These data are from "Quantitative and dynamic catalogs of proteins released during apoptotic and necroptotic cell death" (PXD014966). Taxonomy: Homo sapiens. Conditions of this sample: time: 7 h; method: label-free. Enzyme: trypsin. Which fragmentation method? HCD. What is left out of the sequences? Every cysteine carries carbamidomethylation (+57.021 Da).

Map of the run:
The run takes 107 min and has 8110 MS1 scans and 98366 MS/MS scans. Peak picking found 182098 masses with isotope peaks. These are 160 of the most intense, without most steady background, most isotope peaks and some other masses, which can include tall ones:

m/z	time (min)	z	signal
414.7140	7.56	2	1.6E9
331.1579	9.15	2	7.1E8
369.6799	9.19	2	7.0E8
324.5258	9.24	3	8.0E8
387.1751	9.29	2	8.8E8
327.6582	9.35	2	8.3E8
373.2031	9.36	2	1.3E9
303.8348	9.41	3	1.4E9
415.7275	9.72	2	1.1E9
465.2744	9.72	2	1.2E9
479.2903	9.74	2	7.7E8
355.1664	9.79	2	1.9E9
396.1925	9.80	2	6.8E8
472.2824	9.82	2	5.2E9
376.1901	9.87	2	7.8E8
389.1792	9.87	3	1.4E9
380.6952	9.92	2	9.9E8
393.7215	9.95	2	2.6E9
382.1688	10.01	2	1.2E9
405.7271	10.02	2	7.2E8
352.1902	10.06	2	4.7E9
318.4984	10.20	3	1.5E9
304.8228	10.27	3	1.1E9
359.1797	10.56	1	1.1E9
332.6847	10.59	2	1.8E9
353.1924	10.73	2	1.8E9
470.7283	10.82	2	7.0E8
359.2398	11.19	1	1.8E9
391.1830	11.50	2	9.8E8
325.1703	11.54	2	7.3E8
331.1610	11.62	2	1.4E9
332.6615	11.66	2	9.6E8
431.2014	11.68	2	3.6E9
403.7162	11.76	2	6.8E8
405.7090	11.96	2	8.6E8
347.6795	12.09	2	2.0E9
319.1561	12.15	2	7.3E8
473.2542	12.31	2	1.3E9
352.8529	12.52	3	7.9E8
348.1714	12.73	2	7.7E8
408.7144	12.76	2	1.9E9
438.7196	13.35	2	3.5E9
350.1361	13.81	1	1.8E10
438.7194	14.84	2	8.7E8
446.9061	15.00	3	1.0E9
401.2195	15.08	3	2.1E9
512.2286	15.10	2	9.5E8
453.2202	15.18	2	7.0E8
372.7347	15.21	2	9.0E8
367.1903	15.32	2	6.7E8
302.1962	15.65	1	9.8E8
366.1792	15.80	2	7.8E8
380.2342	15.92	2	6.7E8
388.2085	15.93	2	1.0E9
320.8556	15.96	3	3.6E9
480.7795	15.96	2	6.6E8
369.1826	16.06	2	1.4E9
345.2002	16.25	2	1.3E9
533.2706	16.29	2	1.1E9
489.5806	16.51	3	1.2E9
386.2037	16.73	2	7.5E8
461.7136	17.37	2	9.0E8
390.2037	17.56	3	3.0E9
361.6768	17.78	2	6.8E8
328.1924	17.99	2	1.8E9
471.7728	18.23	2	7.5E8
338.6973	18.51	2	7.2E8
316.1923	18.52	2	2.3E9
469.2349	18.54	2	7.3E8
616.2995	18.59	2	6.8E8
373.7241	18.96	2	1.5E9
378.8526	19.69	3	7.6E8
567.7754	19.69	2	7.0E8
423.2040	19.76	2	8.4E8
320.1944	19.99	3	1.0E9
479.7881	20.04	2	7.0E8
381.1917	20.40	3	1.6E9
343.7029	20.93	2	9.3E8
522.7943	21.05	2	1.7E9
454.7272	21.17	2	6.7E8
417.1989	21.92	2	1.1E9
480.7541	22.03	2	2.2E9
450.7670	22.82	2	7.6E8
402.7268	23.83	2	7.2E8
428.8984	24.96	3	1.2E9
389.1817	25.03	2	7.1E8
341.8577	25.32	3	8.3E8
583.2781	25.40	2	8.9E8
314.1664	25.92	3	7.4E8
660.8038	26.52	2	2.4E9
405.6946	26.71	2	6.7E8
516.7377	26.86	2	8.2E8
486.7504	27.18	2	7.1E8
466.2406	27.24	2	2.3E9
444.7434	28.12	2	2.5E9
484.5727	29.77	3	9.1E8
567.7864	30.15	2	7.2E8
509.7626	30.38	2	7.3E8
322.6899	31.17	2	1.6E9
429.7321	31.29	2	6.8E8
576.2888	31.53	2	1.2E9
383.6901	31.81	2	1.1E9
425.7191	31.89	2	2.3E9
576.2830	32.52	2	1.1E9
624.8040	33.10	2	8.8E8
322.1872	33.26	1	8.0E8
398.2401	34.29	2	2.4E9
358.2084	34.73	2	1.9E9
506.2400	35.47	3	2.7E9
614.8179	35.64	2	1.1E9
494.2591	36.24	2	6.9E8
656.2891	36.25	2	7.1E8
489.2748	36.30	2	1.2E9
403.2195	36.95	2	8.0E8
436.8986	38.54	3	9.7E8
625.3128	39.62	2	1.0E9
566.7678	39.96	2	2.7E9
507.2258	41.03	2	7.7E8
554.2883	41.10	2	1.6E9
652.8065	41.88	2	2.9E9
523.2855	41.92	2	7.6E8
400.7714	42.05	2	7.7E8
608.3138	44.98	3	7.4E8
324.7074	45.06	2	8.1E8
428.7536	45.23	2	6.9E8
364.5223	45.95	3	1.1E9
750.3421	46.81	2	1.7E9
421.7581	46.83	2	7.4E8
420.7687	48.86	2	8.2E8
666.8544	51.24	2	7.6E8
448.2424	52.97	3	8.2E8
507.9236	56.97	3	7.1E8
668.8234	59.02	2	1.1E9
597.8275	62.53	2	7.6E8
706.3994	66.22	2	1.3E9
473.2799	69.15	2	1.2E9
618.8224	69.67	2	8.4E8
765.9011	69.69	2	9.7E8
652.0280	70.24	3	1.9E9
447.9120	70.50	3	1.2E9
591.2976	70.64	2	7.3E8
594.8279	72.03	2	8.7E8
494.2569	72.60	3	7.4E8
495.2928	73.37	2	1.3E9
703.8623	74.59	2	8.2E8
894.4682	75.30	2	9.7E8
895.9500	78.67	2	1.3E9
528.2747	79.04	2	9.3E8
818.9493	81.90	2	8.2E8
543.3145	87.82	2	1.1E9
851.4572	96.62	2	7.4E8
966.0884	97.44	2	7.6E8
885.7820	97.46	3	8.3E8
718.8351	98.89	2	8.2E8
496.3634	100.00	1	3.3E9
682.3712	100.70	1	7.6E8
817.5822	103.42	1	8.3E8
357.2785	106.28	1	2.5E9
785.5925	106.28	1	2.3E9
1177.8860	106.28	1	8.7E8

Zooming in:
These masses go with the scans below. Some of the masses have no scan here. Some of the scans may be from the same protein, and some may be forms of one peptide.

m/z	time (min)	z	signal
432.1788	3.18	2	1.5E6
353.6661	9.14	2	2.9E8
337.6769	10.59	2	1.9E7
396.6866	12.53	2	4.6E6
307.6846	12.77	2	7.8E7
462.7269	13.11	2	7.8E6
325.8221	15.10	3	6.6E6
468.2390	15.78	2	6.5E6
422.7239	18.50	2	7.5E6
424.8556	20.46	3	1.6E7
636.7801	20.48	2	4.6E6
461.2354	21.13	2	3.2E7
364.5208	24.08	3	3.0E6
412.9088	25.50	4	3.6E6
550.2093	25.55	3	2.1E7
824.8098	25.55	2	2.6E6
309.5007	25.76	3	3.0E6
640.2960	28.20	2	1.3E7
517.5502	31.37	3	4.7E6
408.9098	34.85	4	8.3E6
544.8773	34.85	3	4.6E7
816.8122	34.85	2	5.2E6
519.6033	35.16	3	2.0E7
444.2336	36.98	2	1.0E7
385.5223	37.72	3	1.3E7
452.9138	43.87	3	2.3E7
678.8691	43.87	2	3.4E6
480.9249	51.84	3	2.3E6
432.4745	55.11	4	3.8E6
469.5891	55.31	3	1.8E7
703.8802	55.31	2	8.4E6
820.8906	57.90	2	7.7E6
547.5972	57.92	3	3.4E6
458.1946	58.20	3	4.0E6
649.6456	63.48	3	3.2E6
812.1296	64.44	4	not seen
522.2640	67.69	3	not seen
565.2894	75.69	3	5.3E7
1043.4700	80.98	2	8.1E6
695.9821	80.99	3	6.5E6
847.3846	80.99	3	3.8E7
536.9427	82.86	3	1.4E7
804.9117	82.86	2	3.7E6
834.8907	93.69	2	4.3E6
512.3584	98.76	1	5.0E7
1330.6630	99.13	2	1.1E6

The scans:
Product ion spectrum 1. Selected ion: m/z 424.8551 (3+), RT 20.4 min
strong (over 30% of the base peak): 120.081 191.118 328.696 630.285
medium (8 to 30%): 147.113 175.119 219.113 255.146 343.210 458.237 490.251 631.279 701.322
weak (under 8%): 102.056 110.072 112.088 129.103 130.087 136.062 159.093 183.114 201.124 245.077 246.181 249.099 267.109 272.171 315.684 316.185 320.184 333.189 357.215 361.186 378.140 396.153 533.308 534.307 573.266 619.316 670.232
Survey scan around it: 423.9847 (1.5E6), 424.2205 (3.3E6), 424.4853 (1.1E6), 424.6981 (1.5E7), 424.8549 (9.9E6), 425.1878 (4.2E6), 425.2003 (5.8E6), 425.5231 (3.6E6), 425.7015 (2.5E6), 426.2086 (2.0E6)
Possible peptides:
- EHECNIDEVK, probability 90%
From: Retinoblastoma-associated protein (RB1, P06400)
What each peak is: 102.056 (a1); 110.072 (H immonium); 129.103 (y1-H2O); 130.087 (y1-NH3); 147.113 (y1); 246.181 (y2); 249.099 (b2-H2O); 267.109 (b2); 357.215 (y3-H2O); 378.140 (b3-H2O); 396.153 (b3); 490.251 (y4); 670.232 (b5)

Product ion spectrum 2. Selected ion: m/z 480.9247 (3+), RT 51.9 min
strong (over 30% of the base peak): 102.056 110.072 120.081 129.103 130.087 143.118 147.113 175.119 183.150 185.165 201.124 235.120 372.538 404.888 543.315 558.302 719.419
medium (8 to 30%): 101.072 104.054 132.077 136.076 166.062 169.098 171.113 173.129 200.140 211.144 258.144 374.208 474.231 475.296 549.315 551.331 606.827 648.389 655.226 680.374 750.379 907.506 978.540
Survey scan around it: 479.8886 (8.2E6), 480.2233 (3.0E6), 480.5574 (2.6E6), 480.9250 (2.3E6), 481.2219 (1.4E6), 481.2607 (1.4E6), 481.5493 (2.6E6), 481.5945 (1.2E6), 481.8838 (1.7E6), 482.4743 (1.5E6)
Possible peptides:
- DLPHAVQETFKR, probability 99%
From: Retinoblastoma-associated protein (RB1, P06400)
What each peak is: 101.072 (Q immonium); 102.056 (E immonium); 110.072 (H immonium); 120.081 (F immonium); 175.119 (y1); 201.124 (a2); 372.538 (y9^3); 404.888 (y10^3); 551.331 (y4); 558.302 (y9^2); 606.827 (y10^2); 680.374 (y5); 907.506 (y7); 978.540 (y8)

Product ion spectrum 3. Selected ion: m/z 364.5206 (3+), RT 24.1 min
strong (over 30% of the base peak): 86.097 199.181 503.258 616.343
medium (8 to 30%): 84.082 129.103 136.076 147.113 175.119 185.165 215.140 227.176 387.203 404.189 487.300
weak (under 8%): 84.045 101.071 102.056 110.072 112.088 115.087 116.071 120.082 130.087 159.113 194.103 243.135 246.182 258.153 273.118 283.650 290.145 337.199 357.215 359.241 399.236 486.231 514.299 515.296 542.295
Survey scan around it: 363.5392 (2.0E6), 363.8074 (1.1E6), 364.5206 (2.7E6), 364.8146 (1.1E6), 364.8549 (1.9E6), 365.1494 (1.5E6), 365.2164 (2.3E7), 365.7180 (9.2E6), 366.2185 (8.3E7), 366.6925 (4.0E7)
Possible peptides: no reliable match

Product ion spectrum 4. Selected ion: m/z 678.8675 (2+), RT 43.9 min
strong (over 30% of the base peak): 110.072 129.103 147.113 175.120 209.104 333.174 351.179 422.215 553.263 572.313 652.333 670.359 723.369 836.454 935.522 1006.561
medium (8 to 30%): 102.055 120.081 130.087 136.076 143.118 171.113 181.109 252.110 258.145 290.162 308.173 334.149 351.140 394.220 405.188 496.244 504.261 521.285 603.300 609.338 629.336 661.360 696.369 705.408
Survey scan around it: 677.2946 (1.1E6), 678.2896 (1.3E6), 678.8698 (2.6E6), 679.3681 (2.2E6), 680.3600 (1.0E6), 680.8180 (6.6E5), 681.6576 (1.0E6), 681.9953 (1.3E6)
Possible peptides:
- VNHAVLAVGYGEK, probability 99%
From: Pro-cathepsin H (CTSH, P09668)
What each peak is: 102.055 (E immonium); 110.072 (H immonium); 129.103 (y1-H2O); 130.087 (y1-NH3); 136.076 (Y immonium); 143.118 (int(AV-CO)); 147.113 (y1); 171.113 (int(AV)); 181.109 (int(HA-CO)); 209.104 (int(HA)); 252.110 (int(NH)); 258.145 (y2-H2O); 308.173 (int(HAV)); 333.174 (y3); 334.149 (b3-NH3); 351.179 (b3); 394.220 (a4); 405.188 (b4-NH3); 422.215 (b4); 496.244 (y4); 504.261 (b5-NH3); 521.285 (b5); 553.263 (y5); 572.313 (y11^2); 629.336 (y12^2); 652.333 (y6); 670.359 (prec-NH3^2); 705.408 (b7); 723.369 (y7); 836.454 (y8); 935.522 (y9); 1006.561 (y10)

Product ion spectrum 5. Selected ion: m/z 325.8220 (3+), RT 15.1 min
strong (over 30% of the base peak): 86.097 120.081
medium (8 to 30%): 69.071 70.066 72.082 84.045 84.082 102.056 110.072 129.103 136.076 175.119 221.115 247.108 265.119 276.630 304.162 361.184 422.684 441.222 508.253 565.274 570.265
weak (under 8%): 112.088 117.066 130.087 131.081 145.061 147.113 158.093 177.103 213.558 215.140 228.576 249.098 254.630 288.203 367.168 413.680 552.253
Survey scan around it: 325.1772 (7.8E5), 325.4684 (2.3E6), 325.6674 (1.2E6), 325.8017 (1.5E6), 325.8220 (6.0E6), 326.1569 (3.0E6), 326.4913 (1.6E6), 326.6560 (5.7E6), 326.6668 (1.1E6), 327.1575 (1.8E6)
Possible peptides:
- IEYEHER, probability 99%
From: U1 small nuclear ribonucleoprotein 70 kDa (SNRNP70, P08621)
What each peak is: 84.045 (E-H2O immonium); 86.097 (L/I immonium); 102.056 (E immonium); 110.072 (H immonium); 112.088 (R-NH3 immonium); 136.076 (Y immonium); 158.093 (y1-NH3); 175.119 (y1); 215.140 (a2); 221.115 (y3^2); 276.630 (y4-H2O^2); 304.162 (y2); 367.168 (y5^2); 422.684 (y6-H2O^2); 441.222 (y3); 552.253 (y4-H2O); 570.265 (y4)

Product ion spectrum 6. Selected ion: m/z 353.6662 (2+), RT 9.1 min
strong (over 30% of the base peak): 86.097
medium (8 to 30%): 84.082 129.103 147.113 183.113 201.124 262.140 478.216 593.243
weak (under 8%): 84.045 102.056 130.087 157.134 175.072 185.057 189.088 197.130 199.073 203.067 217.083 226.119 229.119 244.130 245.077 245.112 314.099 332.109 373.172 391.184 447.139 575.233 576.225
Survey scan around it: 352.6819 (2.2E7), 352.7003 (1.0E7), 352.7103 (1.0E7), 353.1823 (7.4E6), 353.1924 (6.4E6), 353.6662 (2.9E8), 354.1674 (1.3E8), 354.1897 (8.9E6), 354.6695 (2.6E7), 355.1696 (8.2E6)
Possible peptides:
- LGDSSDL, probability 40%
From: RAS guanyl-releasing protein 4 (RASGRP4, Q8TDF6), if the peptide is right
What each peak is: 86.097 (L/I immonium); 175.072 (int(SS)); 185.057 (int(DS-H2O)); 203.067 (int(DS)); 229.119 (y2-H2O); 373.172 (b4); 575.233 (b6); 593.243 (y6)

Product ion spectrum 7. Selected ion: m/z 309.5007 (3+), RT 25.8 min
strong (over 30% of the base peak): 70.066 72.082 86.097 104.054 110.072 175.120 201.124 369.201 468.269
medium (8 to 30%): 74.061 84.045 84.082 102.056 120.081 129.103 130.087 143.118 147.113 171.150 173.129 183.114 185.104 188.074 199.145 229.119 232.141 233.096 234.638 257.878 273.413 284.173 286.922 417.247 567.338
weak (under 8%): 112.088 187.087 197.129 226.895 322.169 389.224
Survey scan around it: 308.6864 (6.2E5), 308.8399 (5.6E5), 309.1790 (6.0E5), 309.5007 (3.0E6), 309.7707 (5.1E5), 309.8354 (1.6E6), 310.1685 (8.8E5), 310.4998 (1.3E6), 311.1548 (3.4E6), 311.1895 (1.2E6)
Possible peptides:
- MEVVVHGR, probability 99%
From: Gamma-interferon-inducible protein 16 (IFI16, Q16666)
What each peak is: 72.082 (V immonium); 84.045 (E-H2O immonium); 102.056 (E immonium); 104.054 (M immonium); 110.072 (H immonium); 112.088 (R-NH3 immonium); 171.150 (int(VV-CO)); 175.120 (y1); 185.104 (y3^2); 199.145 (int(VV)); 201.124 (int(EV-CO)); 229.119 (int(EV)); 232.141 (y2); 233.096 (a2); 234.638 (y4^2); 284.173 (y5^2); 369.201 (y3); 389.224 (y7-H2O^2); 468.269 (y4); 567.338 (y5)

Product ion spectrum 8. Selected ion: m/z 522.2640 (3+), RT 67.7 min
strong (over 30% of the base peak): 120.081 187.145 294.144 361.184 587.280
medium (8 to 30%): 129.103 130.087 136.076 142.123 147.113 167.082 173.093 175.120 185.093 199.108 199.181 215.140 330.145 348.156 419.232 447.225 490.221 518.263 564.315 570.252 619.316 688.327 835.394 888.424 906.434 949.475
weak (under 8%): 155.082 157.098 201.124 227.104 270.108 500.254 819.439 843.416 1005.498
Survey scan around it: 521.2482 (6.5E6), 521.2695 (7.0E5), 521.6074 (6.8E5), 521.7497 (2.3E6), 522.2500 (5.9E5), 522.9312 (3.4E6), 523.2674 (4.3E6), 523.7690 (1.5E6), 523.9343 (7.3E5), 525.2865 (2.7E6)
Possible peptides:
- HPAKRLGCGPEGER with an M+1 precursor, probability 55%
From: Protein kinase C alpha type (PRKCA, P17252), if the peptide is right
What each peak is: 175.120 (y1); 294.144 (y5^2); 361.184 (y3); 570.252 (y5-NH3); 587.280 (y5)

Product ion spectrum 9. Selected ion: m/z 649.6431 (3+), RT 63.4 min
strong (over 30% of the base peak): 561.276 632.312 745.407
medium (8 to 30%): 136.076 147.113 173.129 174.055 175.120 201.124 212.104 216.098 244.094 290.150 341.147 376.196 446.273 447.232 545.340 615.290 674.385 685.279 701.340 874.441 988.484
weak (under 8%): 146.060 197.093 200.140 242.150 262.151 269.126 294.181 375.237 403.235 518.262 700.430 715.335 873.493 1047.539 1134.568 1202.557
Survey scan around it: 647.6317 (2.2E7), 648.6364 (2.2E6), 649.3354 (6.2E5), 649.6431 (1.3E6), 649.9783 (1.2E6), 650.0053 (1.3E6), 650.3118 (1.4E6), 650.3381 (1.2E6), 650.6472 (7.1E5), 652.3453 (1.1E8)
Possible peptides:
- VW(kyn)LDPNETNEIANANSR, probability 90%
From: Large ribosomal subunit protein eL19 (RPL19, P84098)
What each peak is: 175.120 (y1); 212.104 (int(PN)); 216.098 (int(TN)); 244.094 (int(NE)); 262.151 (y2); 290.150 (b2); 341.147 (int(PNE)); 375.237 (a3); 376.196 (y3); 403.235 (b3); 447.232 (y4); 518.262 (b4); 561.276 (y5); 615.290 (y6-NH3); 632.312 (y6); 685.279 (int(PNETNE)); 715.335 (y13^2); 874.441 (y8); 988.484 (y9)

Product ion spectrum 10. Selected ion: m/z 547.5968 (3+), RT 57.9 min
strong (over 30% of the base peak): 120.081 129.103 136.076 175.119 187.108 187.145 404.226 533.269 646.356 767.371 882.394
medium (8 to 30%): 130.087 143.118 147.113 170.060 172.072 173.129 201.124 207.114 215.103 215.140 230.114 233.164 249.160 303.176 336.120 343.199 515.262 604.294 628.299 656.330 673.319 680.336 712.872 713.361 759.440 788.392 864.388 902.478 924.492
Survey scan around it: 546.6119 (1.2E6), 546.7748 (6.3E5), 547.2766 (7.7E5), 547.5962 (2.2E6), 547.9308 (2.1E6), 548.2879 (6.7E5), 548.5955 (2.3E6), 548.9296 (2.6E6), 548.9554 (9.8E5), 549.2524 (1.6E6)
Possible peptides:
- TLQTDSIDSFETQR, probability 99%
From: Retinoblastoma-associated protein (RB1, P06400)
What each peak is: 120.081 (F immonium); 173.129 (int(SI-CO)); 175.119 (y1); 187.145 (a2); 201.124 (int(SI)); 215.140 (b2); 230.114 (int(QT)); 303.176 (y2); 343.199 (b3); 404.226 (y3); 515.262 (y4-H2O); 533.269 (y4); 628.299 (b6-H2O); 680.336 (y5); 767.371 (y6); 864.388 (y7-H2O); 882.394 (y7)

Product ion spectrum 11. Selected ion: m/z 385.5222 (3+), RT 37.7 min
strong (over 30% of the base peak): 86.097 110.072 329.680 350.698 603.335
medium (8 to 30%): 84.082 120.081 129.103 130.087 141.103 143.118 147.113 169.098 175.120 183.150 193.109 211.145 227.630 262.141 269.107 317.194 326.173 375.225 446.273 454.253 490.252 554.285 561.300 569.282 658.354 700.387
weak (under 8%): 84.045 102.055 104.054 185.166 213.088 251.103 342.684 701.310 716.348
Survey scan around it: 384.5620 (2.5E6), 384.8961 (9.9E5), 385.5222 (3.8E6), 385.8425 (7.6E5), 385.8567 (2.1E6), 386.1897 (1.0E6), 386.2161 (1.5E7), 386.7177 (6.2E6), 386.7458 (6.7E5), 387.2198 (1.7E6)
Possible peptides:
- HMGLFDHAAR, probability 99%
From: Isocitrate dehydrogenase [NAD] subunit alpha, mitochondrial (IDH3A, P50213)
What each peak is: 86.097 (L/I immonium); 104.054 (M immonium); 110.072 (H immonium); 120.081 (F immonium); 175.120 (y1); 227.630 (y4^2); 269.107 (b2); 317.194 (y3); 454.253 (y4); 569.282 (y5); 701.310 (b6); 716.348 (y6)

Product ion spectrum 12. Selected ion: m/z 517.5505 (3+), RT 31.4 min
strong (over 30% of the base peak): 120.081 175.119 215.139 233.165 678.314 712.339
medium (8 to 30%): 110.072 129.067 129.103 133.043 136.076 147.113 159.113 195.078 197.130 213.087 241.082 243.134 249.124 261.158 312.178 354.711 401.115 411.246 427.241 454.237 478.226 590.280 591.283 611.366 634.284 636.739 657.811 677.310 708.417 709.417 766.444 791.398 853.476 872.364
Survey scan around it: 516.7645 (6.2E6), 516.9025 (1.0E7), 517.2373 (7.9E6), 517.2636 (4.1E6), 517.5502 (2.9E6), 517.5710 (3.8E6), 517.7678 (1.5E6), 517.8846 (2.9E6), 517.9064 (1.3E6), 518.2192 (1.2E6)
Possible peptides:
- LFQ(deam)ECCPHSTDR, probability 70%
From: Heterogeneous nuclear ribonucleoprotein K (HNRNPK, P61978), if the peptide is right
What each peak is: 110.072 (H immonium); 120.081 (F immonium); 133.043 (C(cam) immonium); 175.119 (y1); 233.165 (a2); 261.158 (b2); 478.226 (y4); 636.739 (y10-H2O^2); 712.339 (y6); 872.364 (y7)

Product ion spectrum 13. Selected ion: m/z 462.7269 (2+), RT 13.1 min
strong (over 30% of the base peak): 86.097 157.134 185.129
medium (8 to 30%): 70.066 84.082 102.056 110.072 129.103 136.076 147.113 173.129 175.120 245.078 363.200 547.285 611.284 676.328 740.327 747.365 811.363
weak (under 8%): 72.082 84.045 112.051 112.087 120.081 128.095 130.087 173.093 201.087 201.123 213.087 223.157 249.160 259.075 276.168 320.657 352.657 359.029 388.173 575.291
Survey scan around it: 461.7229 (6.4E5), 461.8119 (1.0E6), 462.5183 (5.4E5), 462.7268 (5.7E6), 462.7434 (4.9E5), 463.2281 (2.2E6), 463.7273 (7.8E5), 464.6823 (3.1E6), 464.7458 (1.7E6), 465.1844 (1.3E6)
Possible peptides:
- LAEM(ox)TSTR, probability 99%
From: Retinoblastoma-associated protein (RB1, P06400)
What each peak is: 84.045 (E-H2O immonium); 86.097 (L/I immonium); 102.056 (E immonium); 112.087 (R-NH3 immonium); 157.134 (a2); 173.093 (int(AE-CO)); 175.120 (y1); 185.129 (b2); 201.087 (int(AE)); 276.168 (y2); 363.200 (y3); 547.285 (y5-CH4SO); 611.284 (y5); 676.328 (y6-CH4SO); 740.327 (y6); 747.365 (y7-CH4SO); 811.363 (y7)

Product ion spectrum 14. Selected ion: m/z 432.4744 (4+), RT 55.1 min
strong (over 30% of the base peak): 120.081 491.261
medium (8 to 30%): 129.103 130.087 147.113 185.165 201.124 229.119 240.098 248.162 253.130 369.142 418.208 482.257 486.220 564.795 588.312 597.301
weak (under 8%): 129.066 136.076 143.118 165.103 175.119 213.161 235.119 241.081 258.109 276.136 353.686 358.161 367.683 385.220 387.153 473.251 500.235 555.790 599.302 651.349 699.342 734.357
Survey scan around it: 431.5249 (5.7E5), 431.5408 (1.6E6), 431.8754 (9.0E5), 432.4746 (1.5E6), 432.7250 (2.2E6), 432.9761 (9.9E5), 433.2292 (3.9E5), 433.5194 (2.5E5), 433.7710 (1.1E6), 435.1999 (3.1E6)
Possible peptides:
- VEEQLFPLRDDHTK, probability 99%
From: RNA polymerase II subunit A C-terminal domain phosphatase (CTDP1, Q9Y5B0)
What each peak is: 120.081 (F immonium); 129.103 (y1-H2O); 130.087 (y1-NH3); 147.113 (y1); 201.124 (a2); 229.119 (b2); 240.098 (int(EQ-H2O)); 248.162 (y2); 258.109 (int(EQ)); 358.161 (b3); 369.142 (int(EEQ-H2O)); 385.220 (y3); 387.153 (int(EEQ)); 482.257 (y8-H2O^2); 486.220 (b4); 491.261 (y8^2); 500.235 (int(EEQL)); 555.790 (y9-H2O^2); 564.795 (y9^2); 597.301 (int(PLRDD)); 599.302 (b5); 734.357 (int(PLRDDH))

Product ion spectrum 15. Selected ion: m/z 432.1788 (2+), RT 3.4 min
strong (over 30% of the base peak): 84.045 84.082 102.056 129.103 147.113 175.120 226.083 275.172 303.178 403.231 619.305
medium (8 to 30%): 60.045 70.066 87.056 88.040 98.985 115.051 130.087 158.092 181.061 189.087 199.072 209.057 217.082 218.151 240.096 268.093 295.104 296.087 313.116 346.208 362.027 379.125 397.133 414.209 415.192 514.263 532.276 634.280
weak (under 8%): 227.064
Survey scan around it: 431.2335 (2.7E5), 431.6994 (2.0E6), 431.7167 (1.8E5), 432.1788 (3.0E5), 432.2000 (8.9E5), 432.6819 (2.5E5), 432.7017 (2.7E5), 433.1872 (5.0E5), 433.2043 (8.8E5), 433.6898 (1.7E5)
Possible peptides:
- GGDGGESER, probability 90%
From: Transcription elongation regulator 1 (TCERG1, O14776)
What each peak is: 60.045 (S immonium); 84.045 (E-H2O immonium); 87.056 (a2); 88.040 (D immonium); 102.056 (E immonium); 115.051 (b2); 158.092 (y1-NH3); 175.120 (y1); 634.280 (y6)
Likely also present: ENSEGAGAK, charge 2, m/z 431.70; its peaks: 147.113 (y1); 218.151 (y2); 275.172 (y3); 346.208 (y4); 403.231 (y5); 532.276 (y6); 619.305 (y7)

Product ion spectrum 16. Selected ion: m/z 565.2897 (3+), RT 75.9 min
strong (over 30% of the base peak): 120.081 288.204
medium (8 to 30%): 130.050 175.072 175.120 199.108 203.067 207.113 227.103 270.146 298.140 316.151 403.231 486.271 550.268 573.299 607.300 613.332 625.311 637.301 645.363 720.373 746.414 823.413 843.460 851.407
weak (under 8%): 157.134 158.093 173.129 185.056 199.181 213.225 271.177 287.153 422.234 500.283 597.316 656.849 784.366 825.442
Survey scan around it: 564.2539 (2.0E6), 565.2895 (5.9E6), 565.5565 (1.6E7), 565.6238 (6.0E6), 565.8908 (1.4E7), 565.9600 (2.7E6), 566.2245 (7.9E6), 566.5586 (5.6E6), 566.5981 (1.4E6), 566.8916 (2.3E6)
Possible peptides:
- RFSFSPEPTLEDIR, probability 99%
From: dCTP pyrophosphatase 1 (DCTPP1, Q9H773)
What each peak is: 120.081 (F immonium); 158.093 (y1-NH3); 175.120 (y1); 199.108 (int(PT)); 227.103 (int(PE)); 271.177 (y2-NH3); 287.153 (b2-NH3); 288.204 (y2); 403.231 (y3); 422.234 (y7^2); 597.316 (a5); 607.300 (b5-H2O); 625.311 (b5); 645.363 (y5); 746.414 (y6); 823.413 (a7); 825.442 (y7-H2O); 843.460 (y7); 851.407 (b7)

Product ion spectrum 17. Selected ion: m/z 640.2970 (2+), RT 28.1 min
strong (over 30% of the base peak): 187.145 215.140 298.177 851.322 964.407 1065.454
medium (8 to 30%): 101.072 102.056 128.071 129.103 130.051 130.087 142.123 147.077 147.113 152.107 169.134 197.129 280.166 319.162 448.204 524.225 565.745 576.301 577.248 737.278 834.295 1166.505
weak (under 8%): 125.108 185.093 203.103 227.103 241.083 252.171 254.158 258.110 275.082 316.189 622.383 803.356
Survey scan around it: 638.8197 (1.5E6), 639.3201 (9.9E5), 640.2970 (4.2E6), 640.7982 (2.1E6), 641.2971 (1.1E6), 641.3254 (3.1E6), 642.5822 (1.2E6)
Possible peptides:
- LTTINCEEGDK, probability 99%
From: Gamma-interferon-inducible protein 16 (IFI16, Q16666)
What each peak is: 102.056 (E immonium); 129.103 (y1-H2O); 130.087 (y1-NH3); 147.113 (y1); 185.093 (int(TT-H2O)); 187.145 (a2); 197.129 (b2-H2O); 203.103 (int(TT)); 215.140 (b2); 275.082 (int(NC)); 298.177 (b3-H2O); 316.189 (b3); 319.162 (y3); 448.204 (y4); 524.225 (y9-H2O^2); 577.248 (y5); 737.278 (y6); 834.295 (y7-NH3); 851.322 (y7); 964.407 (y8); 1065.454 (y9); 1166.505 (y10)

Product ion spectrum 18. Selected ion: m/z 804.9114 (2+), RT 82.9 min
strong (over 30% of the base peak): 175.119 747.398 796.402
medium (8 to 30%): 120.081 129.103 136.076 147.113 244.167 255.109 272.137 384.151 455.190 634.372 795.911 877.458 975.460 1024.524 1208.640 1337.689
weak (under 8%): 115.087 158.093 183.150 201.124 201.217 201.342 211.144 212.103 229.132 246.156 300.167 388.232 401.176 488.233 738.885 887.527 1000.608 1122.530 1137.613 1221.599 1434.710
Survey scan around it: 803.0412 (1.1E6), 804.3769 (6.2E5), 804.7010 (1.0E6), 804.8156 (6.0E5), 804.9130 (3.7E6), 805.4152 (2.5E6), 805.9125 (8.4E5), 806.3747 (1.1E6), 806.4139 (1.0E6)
Possible peptides:
- DREALFNEFVAAAR, probability 99%
From: Transcription elongation regulator 1 (TCERG1, O14776)
What each peak is: 120.081 (F immonium); 158.093 (y1-NH3); 175.119 (y1); 229.132 (y2-NH3); 246.156 (y2); 255.109 (b2-NH3); 272.137 (b2); 300.167 (y3-NH3); 384.151 (b3-NH3); 388.232 (y4); 401.176 (b3); 455.190 (b4-NH3); 488.233 (b8^2); 634.372 (y6); 738.885 (y13-NH3^2); 747.398 (y13^2); 795.911 (prec-H2O^2); 796.402 (prec-NH3^2); 877.458 (y8); 975.460 (b8); 1024.524 (y9); 1122.530 (b9); 1137.613 (y10); 1208.640 (y11); 1221.599 (b10); 1337.689 (y12); 1434.710 (b13)

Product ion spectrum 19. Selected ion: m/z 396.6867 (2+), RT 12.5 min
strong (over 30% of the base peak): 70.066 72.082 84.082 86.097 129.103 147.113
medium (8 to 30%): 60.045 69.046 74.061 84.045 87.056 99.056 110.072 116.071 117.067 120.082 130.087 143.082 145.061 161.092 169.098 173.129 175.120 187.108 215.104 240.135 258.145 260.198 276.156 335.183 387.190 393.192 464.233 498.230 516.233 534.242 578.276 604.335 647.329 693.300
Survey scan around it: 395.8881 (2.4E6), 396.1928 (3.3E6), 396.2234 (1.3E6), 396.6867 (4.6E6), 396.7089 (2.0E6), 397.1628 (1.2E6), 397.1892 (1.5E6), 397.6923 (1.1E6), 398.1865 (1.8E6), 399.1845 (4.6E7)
Possible peptides:
- VDNAMSR, probability 99%
From: Retinoblastoma-associated protein (RB1, P06400)
What each peak is: 60.045 (S immonium); 72.082 (V immonium); 87.056 (N immonium); 175.120 (y1); 187.108 (a2); 215.104 (b2); 393.192 (y3); 464.233 (y4); 578.276 (y5); 693.300 (y6)

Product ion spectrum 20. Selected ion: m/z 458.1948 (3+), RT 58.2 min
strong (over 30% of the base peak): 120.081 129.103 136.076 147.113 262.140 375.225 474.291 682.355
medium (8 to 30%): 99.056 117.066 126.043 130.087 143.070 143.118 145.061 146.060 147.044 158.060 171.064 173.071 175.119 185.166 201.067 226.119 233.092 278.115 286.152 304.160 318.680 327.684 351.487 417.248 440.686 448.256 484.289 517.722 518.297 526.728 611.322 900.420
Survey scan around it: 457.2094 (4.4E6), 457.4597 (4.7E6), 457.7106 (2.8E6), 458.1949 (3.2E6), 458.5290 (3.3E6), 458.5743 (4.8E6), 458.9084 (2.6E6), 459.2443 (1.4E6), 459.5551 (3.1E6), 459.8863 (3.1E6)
Possible peptides:
- YNPENLATLER + an iron(III) ion in place of three protons (+52.911 Da) (site open), probability 75%
From: Eukaryotic translation initiation factor 3 subunit K (EIF3K, Q9UBQ5), if the peptide is right
What each peak is: 136.076 (Y immonium); 175.119 (y1); 278.115 (b2); 286.152 (y2-H2O); 304.160 (y2); 417.248 (y3); 518.297 (y4)

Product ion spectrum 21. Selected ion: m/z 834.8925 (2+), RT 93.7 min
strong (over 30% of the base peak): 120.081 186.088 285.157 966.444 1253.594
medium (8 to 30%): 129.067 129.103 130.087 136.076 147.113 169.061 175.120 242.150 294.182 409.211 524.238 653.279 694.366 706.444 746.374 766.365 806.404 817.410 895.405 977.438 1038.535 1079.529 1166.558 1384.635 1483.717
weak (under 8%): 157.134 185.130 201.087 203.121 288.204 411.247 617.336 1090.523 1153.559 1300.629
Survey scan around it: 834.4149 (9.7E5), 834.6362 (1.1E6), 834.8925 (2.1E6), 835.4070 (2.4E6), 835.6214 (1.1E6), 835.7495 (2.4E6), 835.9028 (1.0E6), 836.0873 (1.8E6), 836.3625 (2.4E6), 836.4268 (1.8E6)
Possible peptides:
- GQVMSSLAELEDDFK, probability 99%
From: Interleukin-32 (IL32, P24001)
What each peak is: 120.081 (F immonium); 129.103 (y1-H2O); 130.087 (y1-NH3); 147.113 (y1); 169.061 (b2-NH3); 186.088 (b2); 201.087 (int(AE)); 285.157 (b3); 294.182 (y2); 409.211 (y3); 524.238 (y4); 653.279 (y5); 766.365 (y6); 895.405 (y7); 966.444 (y8); 1079.529 (y9); 1166.558 (y10); 1253.594 (y11); 1384.635 (y12)
Likely also present: LALNVM(ox)ADNFVFDGSSLPADVHR, charge 3, m/z 835.41; its peaks: 175.120 (y1); 185.130 (b2); 411.247 (y3); 694.366 (y6); 1038.535 (y10); 1153.559 (y11); 1300.629 (y12)

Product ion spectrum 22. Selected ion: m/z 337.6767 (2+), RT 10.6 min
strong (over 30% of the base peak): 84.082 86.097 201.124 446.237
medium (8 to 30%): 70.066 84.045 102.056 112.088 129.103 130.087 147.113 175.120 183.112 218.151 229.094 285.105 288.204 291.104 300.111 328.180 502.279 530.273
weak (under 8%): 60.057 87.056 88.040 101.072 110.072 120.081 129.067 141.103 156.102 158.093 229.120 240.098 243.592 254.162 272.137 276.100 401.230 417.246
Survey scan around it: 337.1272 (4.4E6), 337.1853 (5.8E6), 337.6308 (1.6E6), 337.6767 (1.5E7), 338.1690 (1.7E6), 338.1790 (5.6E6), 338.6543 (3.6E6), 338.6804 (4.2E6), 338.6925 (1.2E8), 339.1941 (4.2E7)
Possible peptides:
- DLGGNAK, probability 80%
From: Isocitrate dehydrogenase [NAD] subunit alpha, mitochondrial (IDH3A, P50213), if the peptide is right
What each peak is: 84.082 (K-NH3 immonium); 86.097 (L/I immonium); 87.056 (N immonium); 88.040 (a1); 129.103 (y1-H2O); 130.087 (y1-NH3); 147.113 (y1); 201.124 (a2); 218.151 (y2); 229.094 (int(GGN)); 229.120 (b2); 446.237 (y5)

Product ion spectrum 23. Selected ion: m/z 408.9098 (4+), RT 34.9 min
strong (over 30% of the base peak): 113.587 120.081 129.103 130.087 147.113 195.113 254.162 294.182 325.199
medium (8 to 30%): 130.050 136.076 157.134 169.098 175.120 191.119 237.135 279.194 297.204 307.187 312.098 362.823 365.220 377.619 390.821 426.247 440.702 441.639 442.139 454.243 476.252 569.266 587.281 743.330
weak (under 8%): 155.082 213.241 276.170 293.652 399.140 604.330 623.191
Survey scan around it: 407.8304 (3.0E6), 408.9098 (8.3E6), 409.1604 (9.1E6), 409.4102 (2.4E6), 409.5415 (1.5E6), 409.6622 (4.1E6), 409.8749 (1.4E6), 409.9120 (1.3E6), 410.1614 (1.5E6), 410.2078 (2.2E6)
Possible peptides:
- RPAEDMEEEQAFK with an iron(III) ion in place of three protons (+52.911 Da); the site is not settled, probability 90%
From: Heterogeneous nuclear ribonucleoprotein K (HNRNPK, P61978)
What each peak is: 120.081 (F immonium); 129.103 (y1-H2O); 130.087 (y1-NH3); 147.113 (y1); 169.098 (int(PA)); 237.135 (b2-NH3); 254.162 (b2); 276.170 (y2-H2O); 294.182 (y2); 297.204 (a3); 307.187 (b3-H2O); 325.199 (b3); 365.220 (y3); 426.247 (a4); 441.639 (b7^2); 454.243 (b4); 476.252 (y4-NH3)

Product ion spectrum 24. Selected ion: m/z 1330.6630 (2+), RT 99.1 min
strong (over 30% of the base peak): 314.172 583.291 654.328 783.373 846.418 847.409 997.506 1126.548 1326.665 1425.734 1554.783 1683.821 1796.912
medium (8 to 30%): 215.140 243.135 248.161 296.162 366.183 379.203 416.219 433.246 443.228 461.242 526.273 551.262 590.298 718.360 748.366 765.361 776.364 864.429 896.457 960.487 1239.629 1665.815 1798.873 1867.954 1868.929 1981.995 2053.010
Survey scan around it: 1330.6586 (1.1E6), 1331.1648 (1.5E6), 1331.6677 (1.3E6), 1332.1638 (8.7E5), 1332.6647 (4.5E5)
Possible peptides:
- ELAFFANALEEVSIETIEAGFMTK, probability 99%
From: Isocitrate dehydrogenase [NADP] cytoplasmic (IDH1, O75874)
What each peak is: 215.140 (a2); 243.135 (b2); 248.161 (y2); 296.162 (b3-H2O); 314.172 (b3); 366.183 (int(AFF)); 379.203 (y3); 433.246 (a4); 443.228 (b4-H2O); 461.242 (b4); 526.273 (y4); 583.291 (y5); 590.298 (b5-H2O); 654.328 (y6); 765.361 (y7-H2O); 776.364 (b7-NH3); 783.373 (y7); 846.418 (b8-H2O); 847.409 (b8-NH3); 864.429 (b8); 896.457 (y8); 960.487 (b9-NH3); 997.506 (y9); 1126.548 (y10); 1239.629 (y11); 1326.665 (y12); 1425.734 (y13); 1554.783 (y14); 1665.815 (y15-H2O); 1683.821 (y15); 1796.912 (y16); 1867.954 (y17); 1981.995 (y18); 2053.010 (y19)

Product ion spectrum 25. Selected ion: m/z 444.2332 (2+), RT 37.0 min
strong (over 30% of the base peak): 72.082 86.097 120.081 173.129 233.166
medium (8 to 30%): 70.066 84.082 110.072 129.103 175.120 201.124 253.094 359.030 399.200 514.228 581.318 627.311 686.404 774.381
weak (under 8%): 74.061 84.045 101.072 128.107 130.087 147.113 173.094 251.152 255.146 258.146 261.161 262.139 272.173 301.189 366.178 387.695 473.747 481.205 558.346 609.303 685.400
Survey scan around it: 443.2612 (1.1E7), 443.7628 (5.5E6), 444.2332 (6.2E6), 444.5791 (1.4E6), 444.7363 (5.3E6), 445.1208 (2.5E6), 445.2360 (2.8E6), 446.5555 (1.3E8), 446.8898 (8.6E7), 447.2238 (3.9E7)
Possible peptides:
- LFLDHDK, probability 99%
From: Retinoblastoma-associated protein (RB1, P06400)
What each peak is: 84.082 (K-NH3 immonium); 86.097 (L/I immonium); 110.072 (H immonium); 120.081 (F immonium); 129.103 (y1-H2O); 130.087 (y1-NH3); 147.113 (y1); 233.166 (a2); 253.094 (int(DH)); 261.161 (b2); 262.139 (y2); 366.178 (int(LDH)); 387.695 (y6^2); 399.200 (y3); 481.205 (int(LDHD)); 514.228 (y4); 609.303 (y5-H2O); 627.311 (y5); 774.381 (y6)

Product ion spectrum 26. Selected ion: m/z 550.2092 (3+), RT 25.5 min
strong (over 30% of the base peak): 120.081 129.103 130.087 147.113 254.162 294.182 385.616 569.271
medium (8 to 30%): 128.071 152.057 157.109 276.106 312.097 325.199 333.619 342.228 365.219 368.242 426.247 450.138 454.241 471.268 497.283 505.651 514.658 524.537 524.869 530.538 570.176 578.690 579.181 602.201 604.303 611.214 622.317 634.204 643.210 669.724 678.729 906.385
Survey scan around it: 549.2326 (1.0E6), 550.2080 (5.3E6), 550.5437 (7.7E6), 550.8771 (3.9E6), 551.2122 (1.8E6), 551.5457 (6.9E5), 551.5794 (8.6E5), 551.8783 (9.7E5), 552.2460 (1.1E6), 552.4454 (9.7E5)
Relative to scan 23, the neutral mass is about 16.00 Da heavier. The peaks in common include scan 23's b2, b3, b4, y1, y2 and y3.
Possible peptides:
- RPAEDM(ox)EEEQAFK with an iron(III) ion in place of three protons (+52.911 Da); the site is not settled, probability 90%
From: Heterogeneous nuclear ribonucleoprotein K (HNRNPK, P61978)
What each peak is: 120.081 (F immonium); 129.103 (y1-H2O); 130.087 (y1-NH3); 147.113 (y1); 254.162 (b2); 294.182 (y2); 325.199 (b3); 365.219 (y3); 426.247 (a4); 454.241 (b4); 569.271 (b5); 622.317 (y5)

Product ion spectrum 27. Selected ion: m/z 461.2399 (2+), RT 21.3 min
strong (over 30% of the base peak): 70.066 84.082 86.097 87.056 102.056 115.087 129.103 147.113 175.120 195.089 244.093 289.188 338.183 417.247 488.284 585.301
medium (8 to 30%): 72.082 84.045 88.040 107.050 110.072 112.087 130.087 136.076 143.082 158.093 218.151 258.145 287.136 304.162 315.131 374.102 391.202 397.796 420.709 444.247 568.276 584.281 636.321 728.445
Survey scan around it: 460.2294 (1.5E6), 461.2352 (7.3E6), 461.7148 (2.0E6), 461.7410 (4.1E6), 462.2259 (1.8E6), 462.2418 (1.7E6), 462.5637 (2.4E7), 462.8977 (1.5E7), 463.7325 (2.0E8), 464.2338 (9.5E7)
Possible peptides: unidentified

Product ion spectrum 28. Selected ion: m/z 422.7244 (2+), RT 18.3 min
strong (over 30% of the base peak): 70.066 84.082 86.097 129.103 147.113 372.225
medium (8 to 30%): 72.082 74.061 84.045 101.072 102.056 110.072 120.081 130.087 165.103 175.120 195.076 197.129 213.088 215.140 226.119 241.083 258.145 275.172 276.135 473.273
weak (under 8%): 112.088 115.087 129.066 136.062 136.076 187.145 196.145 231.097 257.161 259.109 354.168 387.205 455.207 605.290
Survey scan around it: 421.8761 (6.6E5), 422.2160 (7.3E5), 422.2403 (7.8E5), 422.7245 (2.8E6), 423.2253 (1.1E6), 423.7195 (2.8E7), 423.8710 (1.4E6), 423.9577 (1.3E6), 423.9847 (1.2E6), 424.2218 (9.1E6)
Possible peptides:
- EELTPQK, probability 98%
From: Interleukin-32 (IL32, P24001)
What each peak is: 70.066 (P immonium); 74.061 (T immonium); 84.045 (E-H2O immonium); 84.082 (K-NH3 immonium); 86.097 (L/I immonium); 101.072 (Q immonium); 102.056 (a1); 129.103 (y1-H2O); 130.087 (y1-NH3); 147.113 (y1); 187.145 (int(LT-CO)); 197.129 (int(LT-H2O)); 215.140 (int(LT)); 226.119 (int(PQ)); 231.097 (a2); 241.083 (b2-H2O); 257.161 (y2-H2O); 258.145 (y2-NH3); 275.172 (y2); 354.168 (b3-H2O); 372.225 (y3); 455.207 (b4-H2O); 473.273 (y4)

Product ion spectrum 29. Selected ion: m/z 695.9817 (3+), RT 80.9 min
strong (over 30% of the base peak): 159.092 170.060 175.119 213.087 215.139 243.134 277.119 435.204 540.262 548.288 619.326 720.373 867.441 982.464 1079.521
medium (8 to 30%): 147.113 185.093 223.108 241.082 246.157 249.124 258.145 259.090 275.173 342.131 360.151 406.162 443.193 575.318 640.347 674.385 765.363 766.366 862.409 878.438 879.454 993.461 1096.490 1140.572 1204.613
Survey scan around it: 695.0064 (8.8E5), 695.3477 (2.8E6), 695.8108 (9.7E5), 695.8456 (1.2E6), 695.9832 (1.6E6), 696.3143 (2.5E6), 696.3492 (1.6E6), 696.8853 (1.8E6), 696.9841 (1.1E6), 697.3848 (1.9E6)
Possible peptides:
- LEFEETEEPDFTALCQK, probability 99%
From: Retinoblastoma-associated protein (RB1, P06400)
What each peak is: 147.113 (y1); 185.093 (int(PD-CO)); 213.087 (int(PD)); 215.139 (a2); 241.082 (int(EE-H2O)); 243.134 (b2); 249.124 (int(FT)); 258.145 (y2-NH3); 259.090 (int(EE)); 275.173 (y2); 277.119 (int(EF)); 342.131 (int(EPD)); 406.162 (int(EFE)); 435.204 (y3); 540.262 (y9^2); 548.288 (y4); 619.326 (y5); 720.373 (y6); 867.441 (y7); 982.464 (y8); 1079.521 (y9)

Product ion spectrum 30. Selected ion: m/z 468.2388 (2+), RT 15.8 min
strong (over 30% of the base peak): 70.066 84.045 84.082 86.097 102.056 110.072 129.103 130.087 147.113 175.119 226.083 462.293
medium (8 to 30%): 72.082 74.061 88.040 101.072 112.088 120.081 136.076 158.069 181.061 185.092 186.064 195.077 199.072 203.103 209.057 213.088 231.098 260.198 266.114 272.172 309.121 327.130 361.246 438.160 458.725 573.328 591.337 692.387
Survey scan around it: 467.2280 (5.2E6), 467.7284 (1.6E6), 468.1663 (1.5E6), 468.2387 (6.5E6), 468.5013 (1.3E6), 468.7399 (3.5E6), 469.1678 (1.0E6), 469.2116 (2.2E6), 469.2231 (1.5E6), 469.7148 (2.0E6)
Possible peptides:
- ENTQ(deam)TTIK, probability 99%
From: Heterogeneous nuclear ribonucleoprotein K (HNRNPK, P61978)
What each peak is: 74.061 (T immonium); 84.045 (E-H2O immonium); 84.082 (K-NH3 immonium); 86.097 (L/I immonium); 102.056 (a1); 129.103 (y1-H2O); 130.087 (y1-NH3); 147.113 (y1); 185.092 (int(TT-H2O)); 203.103 (int(TT)); 213.088 (int(TQ(deam)-H2O)); 226.083 (b2-H2O); 231.098 (int(TQ(deam))); 260.198 (y2); 327.130 (b3-H2O); 361.246 (y3); 462.293 (y4); 573.328 (y5-H2O); 591.337 (y5); 692.387 (y6)

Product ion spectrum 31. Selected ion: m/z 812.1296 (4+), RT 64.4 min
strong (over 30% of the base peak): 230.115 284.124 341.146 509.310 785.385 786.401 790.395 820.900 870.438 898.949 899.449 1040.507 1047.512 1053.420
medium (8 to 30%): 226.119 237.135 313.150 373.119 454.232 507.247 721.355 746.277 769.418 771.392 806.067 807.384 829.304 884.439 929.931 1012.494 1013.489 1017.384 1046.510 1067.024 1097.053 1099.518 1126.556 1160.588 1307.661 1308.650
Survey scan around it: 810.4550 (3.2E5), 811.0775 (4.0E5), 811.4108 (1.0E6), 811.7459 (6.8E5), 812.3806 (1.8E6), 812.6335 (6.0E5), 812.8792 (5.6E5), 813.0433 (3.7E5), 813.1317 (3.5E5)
Possible peptides:
- KYTELPHGAISEDQAVGPADIPCDSTGQTST, probability 60%
From: dCTP pyrophosphatase 1 (DCTPP1, Q9H773), if the peptide is right
What each peak is: 226.119 (int(GPA)); 284.124 (int(PAD)); 341.146 (int(GPAD)); 373.119 (int(PCD)); 507.247 (int(YTEL)); 721.355 (b13^2); 785.385 (b14^2); 820.900 (b15^2); 870.438 (b16^2); 898.949 (b17^2); 899.449 (b17^2 M+1); 1040.507 (b20^2); 1053.420 (y10); 1097.053 (b21^2)

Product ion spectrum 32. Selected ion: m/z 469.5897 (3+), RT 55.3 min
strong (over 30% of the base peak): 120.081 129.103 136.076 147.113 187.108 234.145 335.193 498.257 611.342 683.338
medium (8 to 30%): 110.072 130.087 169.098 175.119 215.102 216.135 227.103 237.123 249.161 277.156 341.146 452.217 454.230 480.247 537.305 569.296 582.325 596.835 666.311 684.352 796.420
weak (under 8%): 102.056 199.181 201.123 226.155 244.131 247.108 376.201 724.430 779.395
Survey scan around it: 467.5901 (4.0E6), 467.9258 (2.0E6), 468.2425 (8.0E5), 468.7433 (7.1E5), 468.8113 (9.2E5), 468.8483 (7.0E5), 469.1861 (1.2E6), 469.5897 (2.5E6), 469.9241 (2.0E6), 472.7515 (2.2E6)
Possible peptides:
- DVKPENLLYTSK, probability 99%
From: MAP kinase-activated protein kinase 3 (MAPKAPK3, Q16644) (or a close relative)
What each peak is: 102.056 (E immonium); 129.103 (y1-H2O); 130.087 (y1-NH3); 136.076 (Y immonium); 147.113 (y1); 187.108 (a2); 215.102 (b2); 216.135 (y2-H2O); 226.155 (int(KP)); 227.103 (int(PE)); 234.145 (y2); 249.161 (int(LY-CO)); 277.156 (int(LY)); 335.193 (y3); 341.146 (int(PEN)); 454.230 (int(PENL)); 480.247 (y4-H2O); 498.257 (y4); 569.296 (b5); 596.835 (y10^2); 611.342 (y5); 666.311 (b6-NH3); 683.338 (b6); 724.430 (y6); 779.395 (b7-NH3); 796.420 (b7)

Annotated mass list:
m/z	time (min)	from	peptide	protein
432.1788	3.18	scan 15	GGDGGESER	TCERG1
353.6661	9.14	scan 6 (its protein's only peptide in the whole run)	LGDSSDL (only a guess)	RASGRP4, if the peptide is right (rests on one peptide)
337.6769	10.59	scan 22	DLGGNAK (uncertain)	IDH3A, if the peptide is right
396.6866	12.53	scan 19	VDNAMSR	RB1
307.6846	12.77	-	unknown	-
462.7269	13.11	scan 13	LAEM(ox)TSTR	RB1
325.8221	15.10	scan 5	IEYEHER	SNRNP70
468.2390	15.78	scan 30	ENTQ(deam)TTIK	HNRNPK
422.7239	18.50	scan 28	EELTPQK	IL32
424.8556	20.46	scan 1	EHECNIDEVK	RB1
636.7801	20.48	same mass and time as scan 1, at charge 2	EHECNIDEVK	RB1
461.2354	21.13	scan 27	unknown	-
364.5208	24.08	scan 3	unknown	-
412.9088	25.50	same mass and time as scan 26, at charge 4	RPAEDM(ox)EEEQAFK + an iron(III) ion in place of three protons (+52.911 Da) (site open)	HNRNPK
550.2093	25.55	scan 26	RPAEDM(ox)EEEQAFK and an iron(III) ion in place of three protons (+52.911 Da), position not fixed by the fragments	HNRNPK
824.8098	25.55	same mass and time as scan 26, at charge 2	RPAEDM(ox)EEEQAFK, carrying an iron(III) ion in place of three protons (+52.911 Da) at an undetermined site	HNRNPK
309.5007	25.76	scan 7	MEVVVHGR	IFI16
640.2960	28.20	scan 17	LTTINCEEGDK	IFI16
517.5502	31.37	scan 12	LFQ(deam)ECCPHSTDR (uncertain)	HNRNPK, if the peptide is right
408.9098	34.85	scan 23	RPAEDMEEEQAFK plus an iron(III) ion in place of three protons (+52.911 Da), site not determined	HNRNPK
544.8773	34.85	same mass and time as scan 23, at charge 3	RPAEDMEEEQAFK and an iron(III) ion in place of three protons (+52.911 Da), position not fixed by the fragments	HNRNPK
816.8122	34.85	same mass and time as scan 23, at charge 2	RPAEDMEEEQAFK with an iron(III) ion in place of three protons (+52.911 Da); the site is not settled	HNRNPK
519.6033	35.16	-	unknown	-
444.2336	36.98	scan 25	LFLDHDK	RB1
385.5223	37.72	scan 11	HMGLFDHAAR	IDH3A
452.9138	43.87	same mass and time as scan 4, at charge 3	VNHAVLAVGYGEK	CTSH
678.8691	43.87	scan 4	VNHAVLAVGYGEK	CTSH
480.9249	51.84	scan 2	DLPHAVQETFKR	RB1
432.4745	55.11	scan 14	VEEQLFPLRDDHTK	CTDP1
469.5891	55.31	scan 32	DVKPENLLYTSK	MAPKAPK3 (or a close relative)
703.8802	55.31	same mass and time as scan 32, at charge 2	DVKPENLLYTSK	MAPKAPK3 (or a close relative)
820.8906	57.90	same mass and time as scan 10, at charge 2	TLQTDSIDSFETQR	RB1
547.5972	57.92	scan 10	TLQTDSIDSFETQR	RB1
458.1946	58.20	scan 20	YNPENLATLER with an iron(III) ion in place of three protons (+52.911 Da); the site is not settled (uncertain)	EIF3K, if the peptide is right
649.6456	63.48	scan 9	VW(kyn)LDPNETNEIANANSR	RPL19
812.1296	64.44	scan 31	KYTELPHGAISEDQAVGPADIPCDSTGQTST (uncertain)	DCTPP1, if the peptide is right
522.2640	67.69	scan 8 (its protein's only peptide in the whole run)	HPAKRLGCGPEGER with an M+1 precursor (uncertain)	PRKCA, if the peptide is right (rests on one peptide)
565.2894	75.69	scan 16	RFSFSPEPTLEDIR	DCTPP1
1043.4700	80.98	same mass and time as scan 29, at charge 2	LEFEETEEPDFTALCQK	RB1
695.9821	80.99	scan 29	LEFEETEEPDFTALCQK	RB1
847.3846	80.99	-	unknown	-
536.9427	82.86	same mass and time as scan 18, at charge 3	DREALFNEFVAAAR	TCERG1
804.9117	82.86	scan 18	DREALFNEFVAAAR	TCERG1
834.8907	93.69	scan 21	GQVMSSLAELEDDFK	IL32
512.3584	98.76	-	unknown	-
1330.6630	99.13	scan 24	ELAFFANALEEVSIETIEAGFMTK	IDH1

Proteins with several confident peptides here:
- Scans 1, 2, 10, 13, 19, 25 and 29: 7 peptides of Retinoblastoma-associated protein (RB1, P06400). These scans cover residues 47-63, 144-150, 280-289, 335-355, 730-741 and 901-908 of its 928 residues.
- Scans 7 and 17: 2 peptides of Gamma-interferon-inducible protein 16 (IFI16, Q16666). These scans cover residues 714-732 of its 785 residues.
- Scans 15 and 18: 2 peptides of Transcription elongation regulator 1 (TCERG1, O14776). These scans cover residues 5-13 and 768-781 of its 1098 residues.
- Scans 21 and 28: 2 peptides of Interleukin-32 (IL32, P24001). These scans cover residues 83-97 and 220-226 of its 234 residues.
- Scans 23, 26 and 30: 2 peptides of Heterogeneous nuclear ribonucleoprotein K (HNRNPK, P61978). These scans cover residues 22-34 and 172-179 of its 463 residues. Scan 12 may belong here too.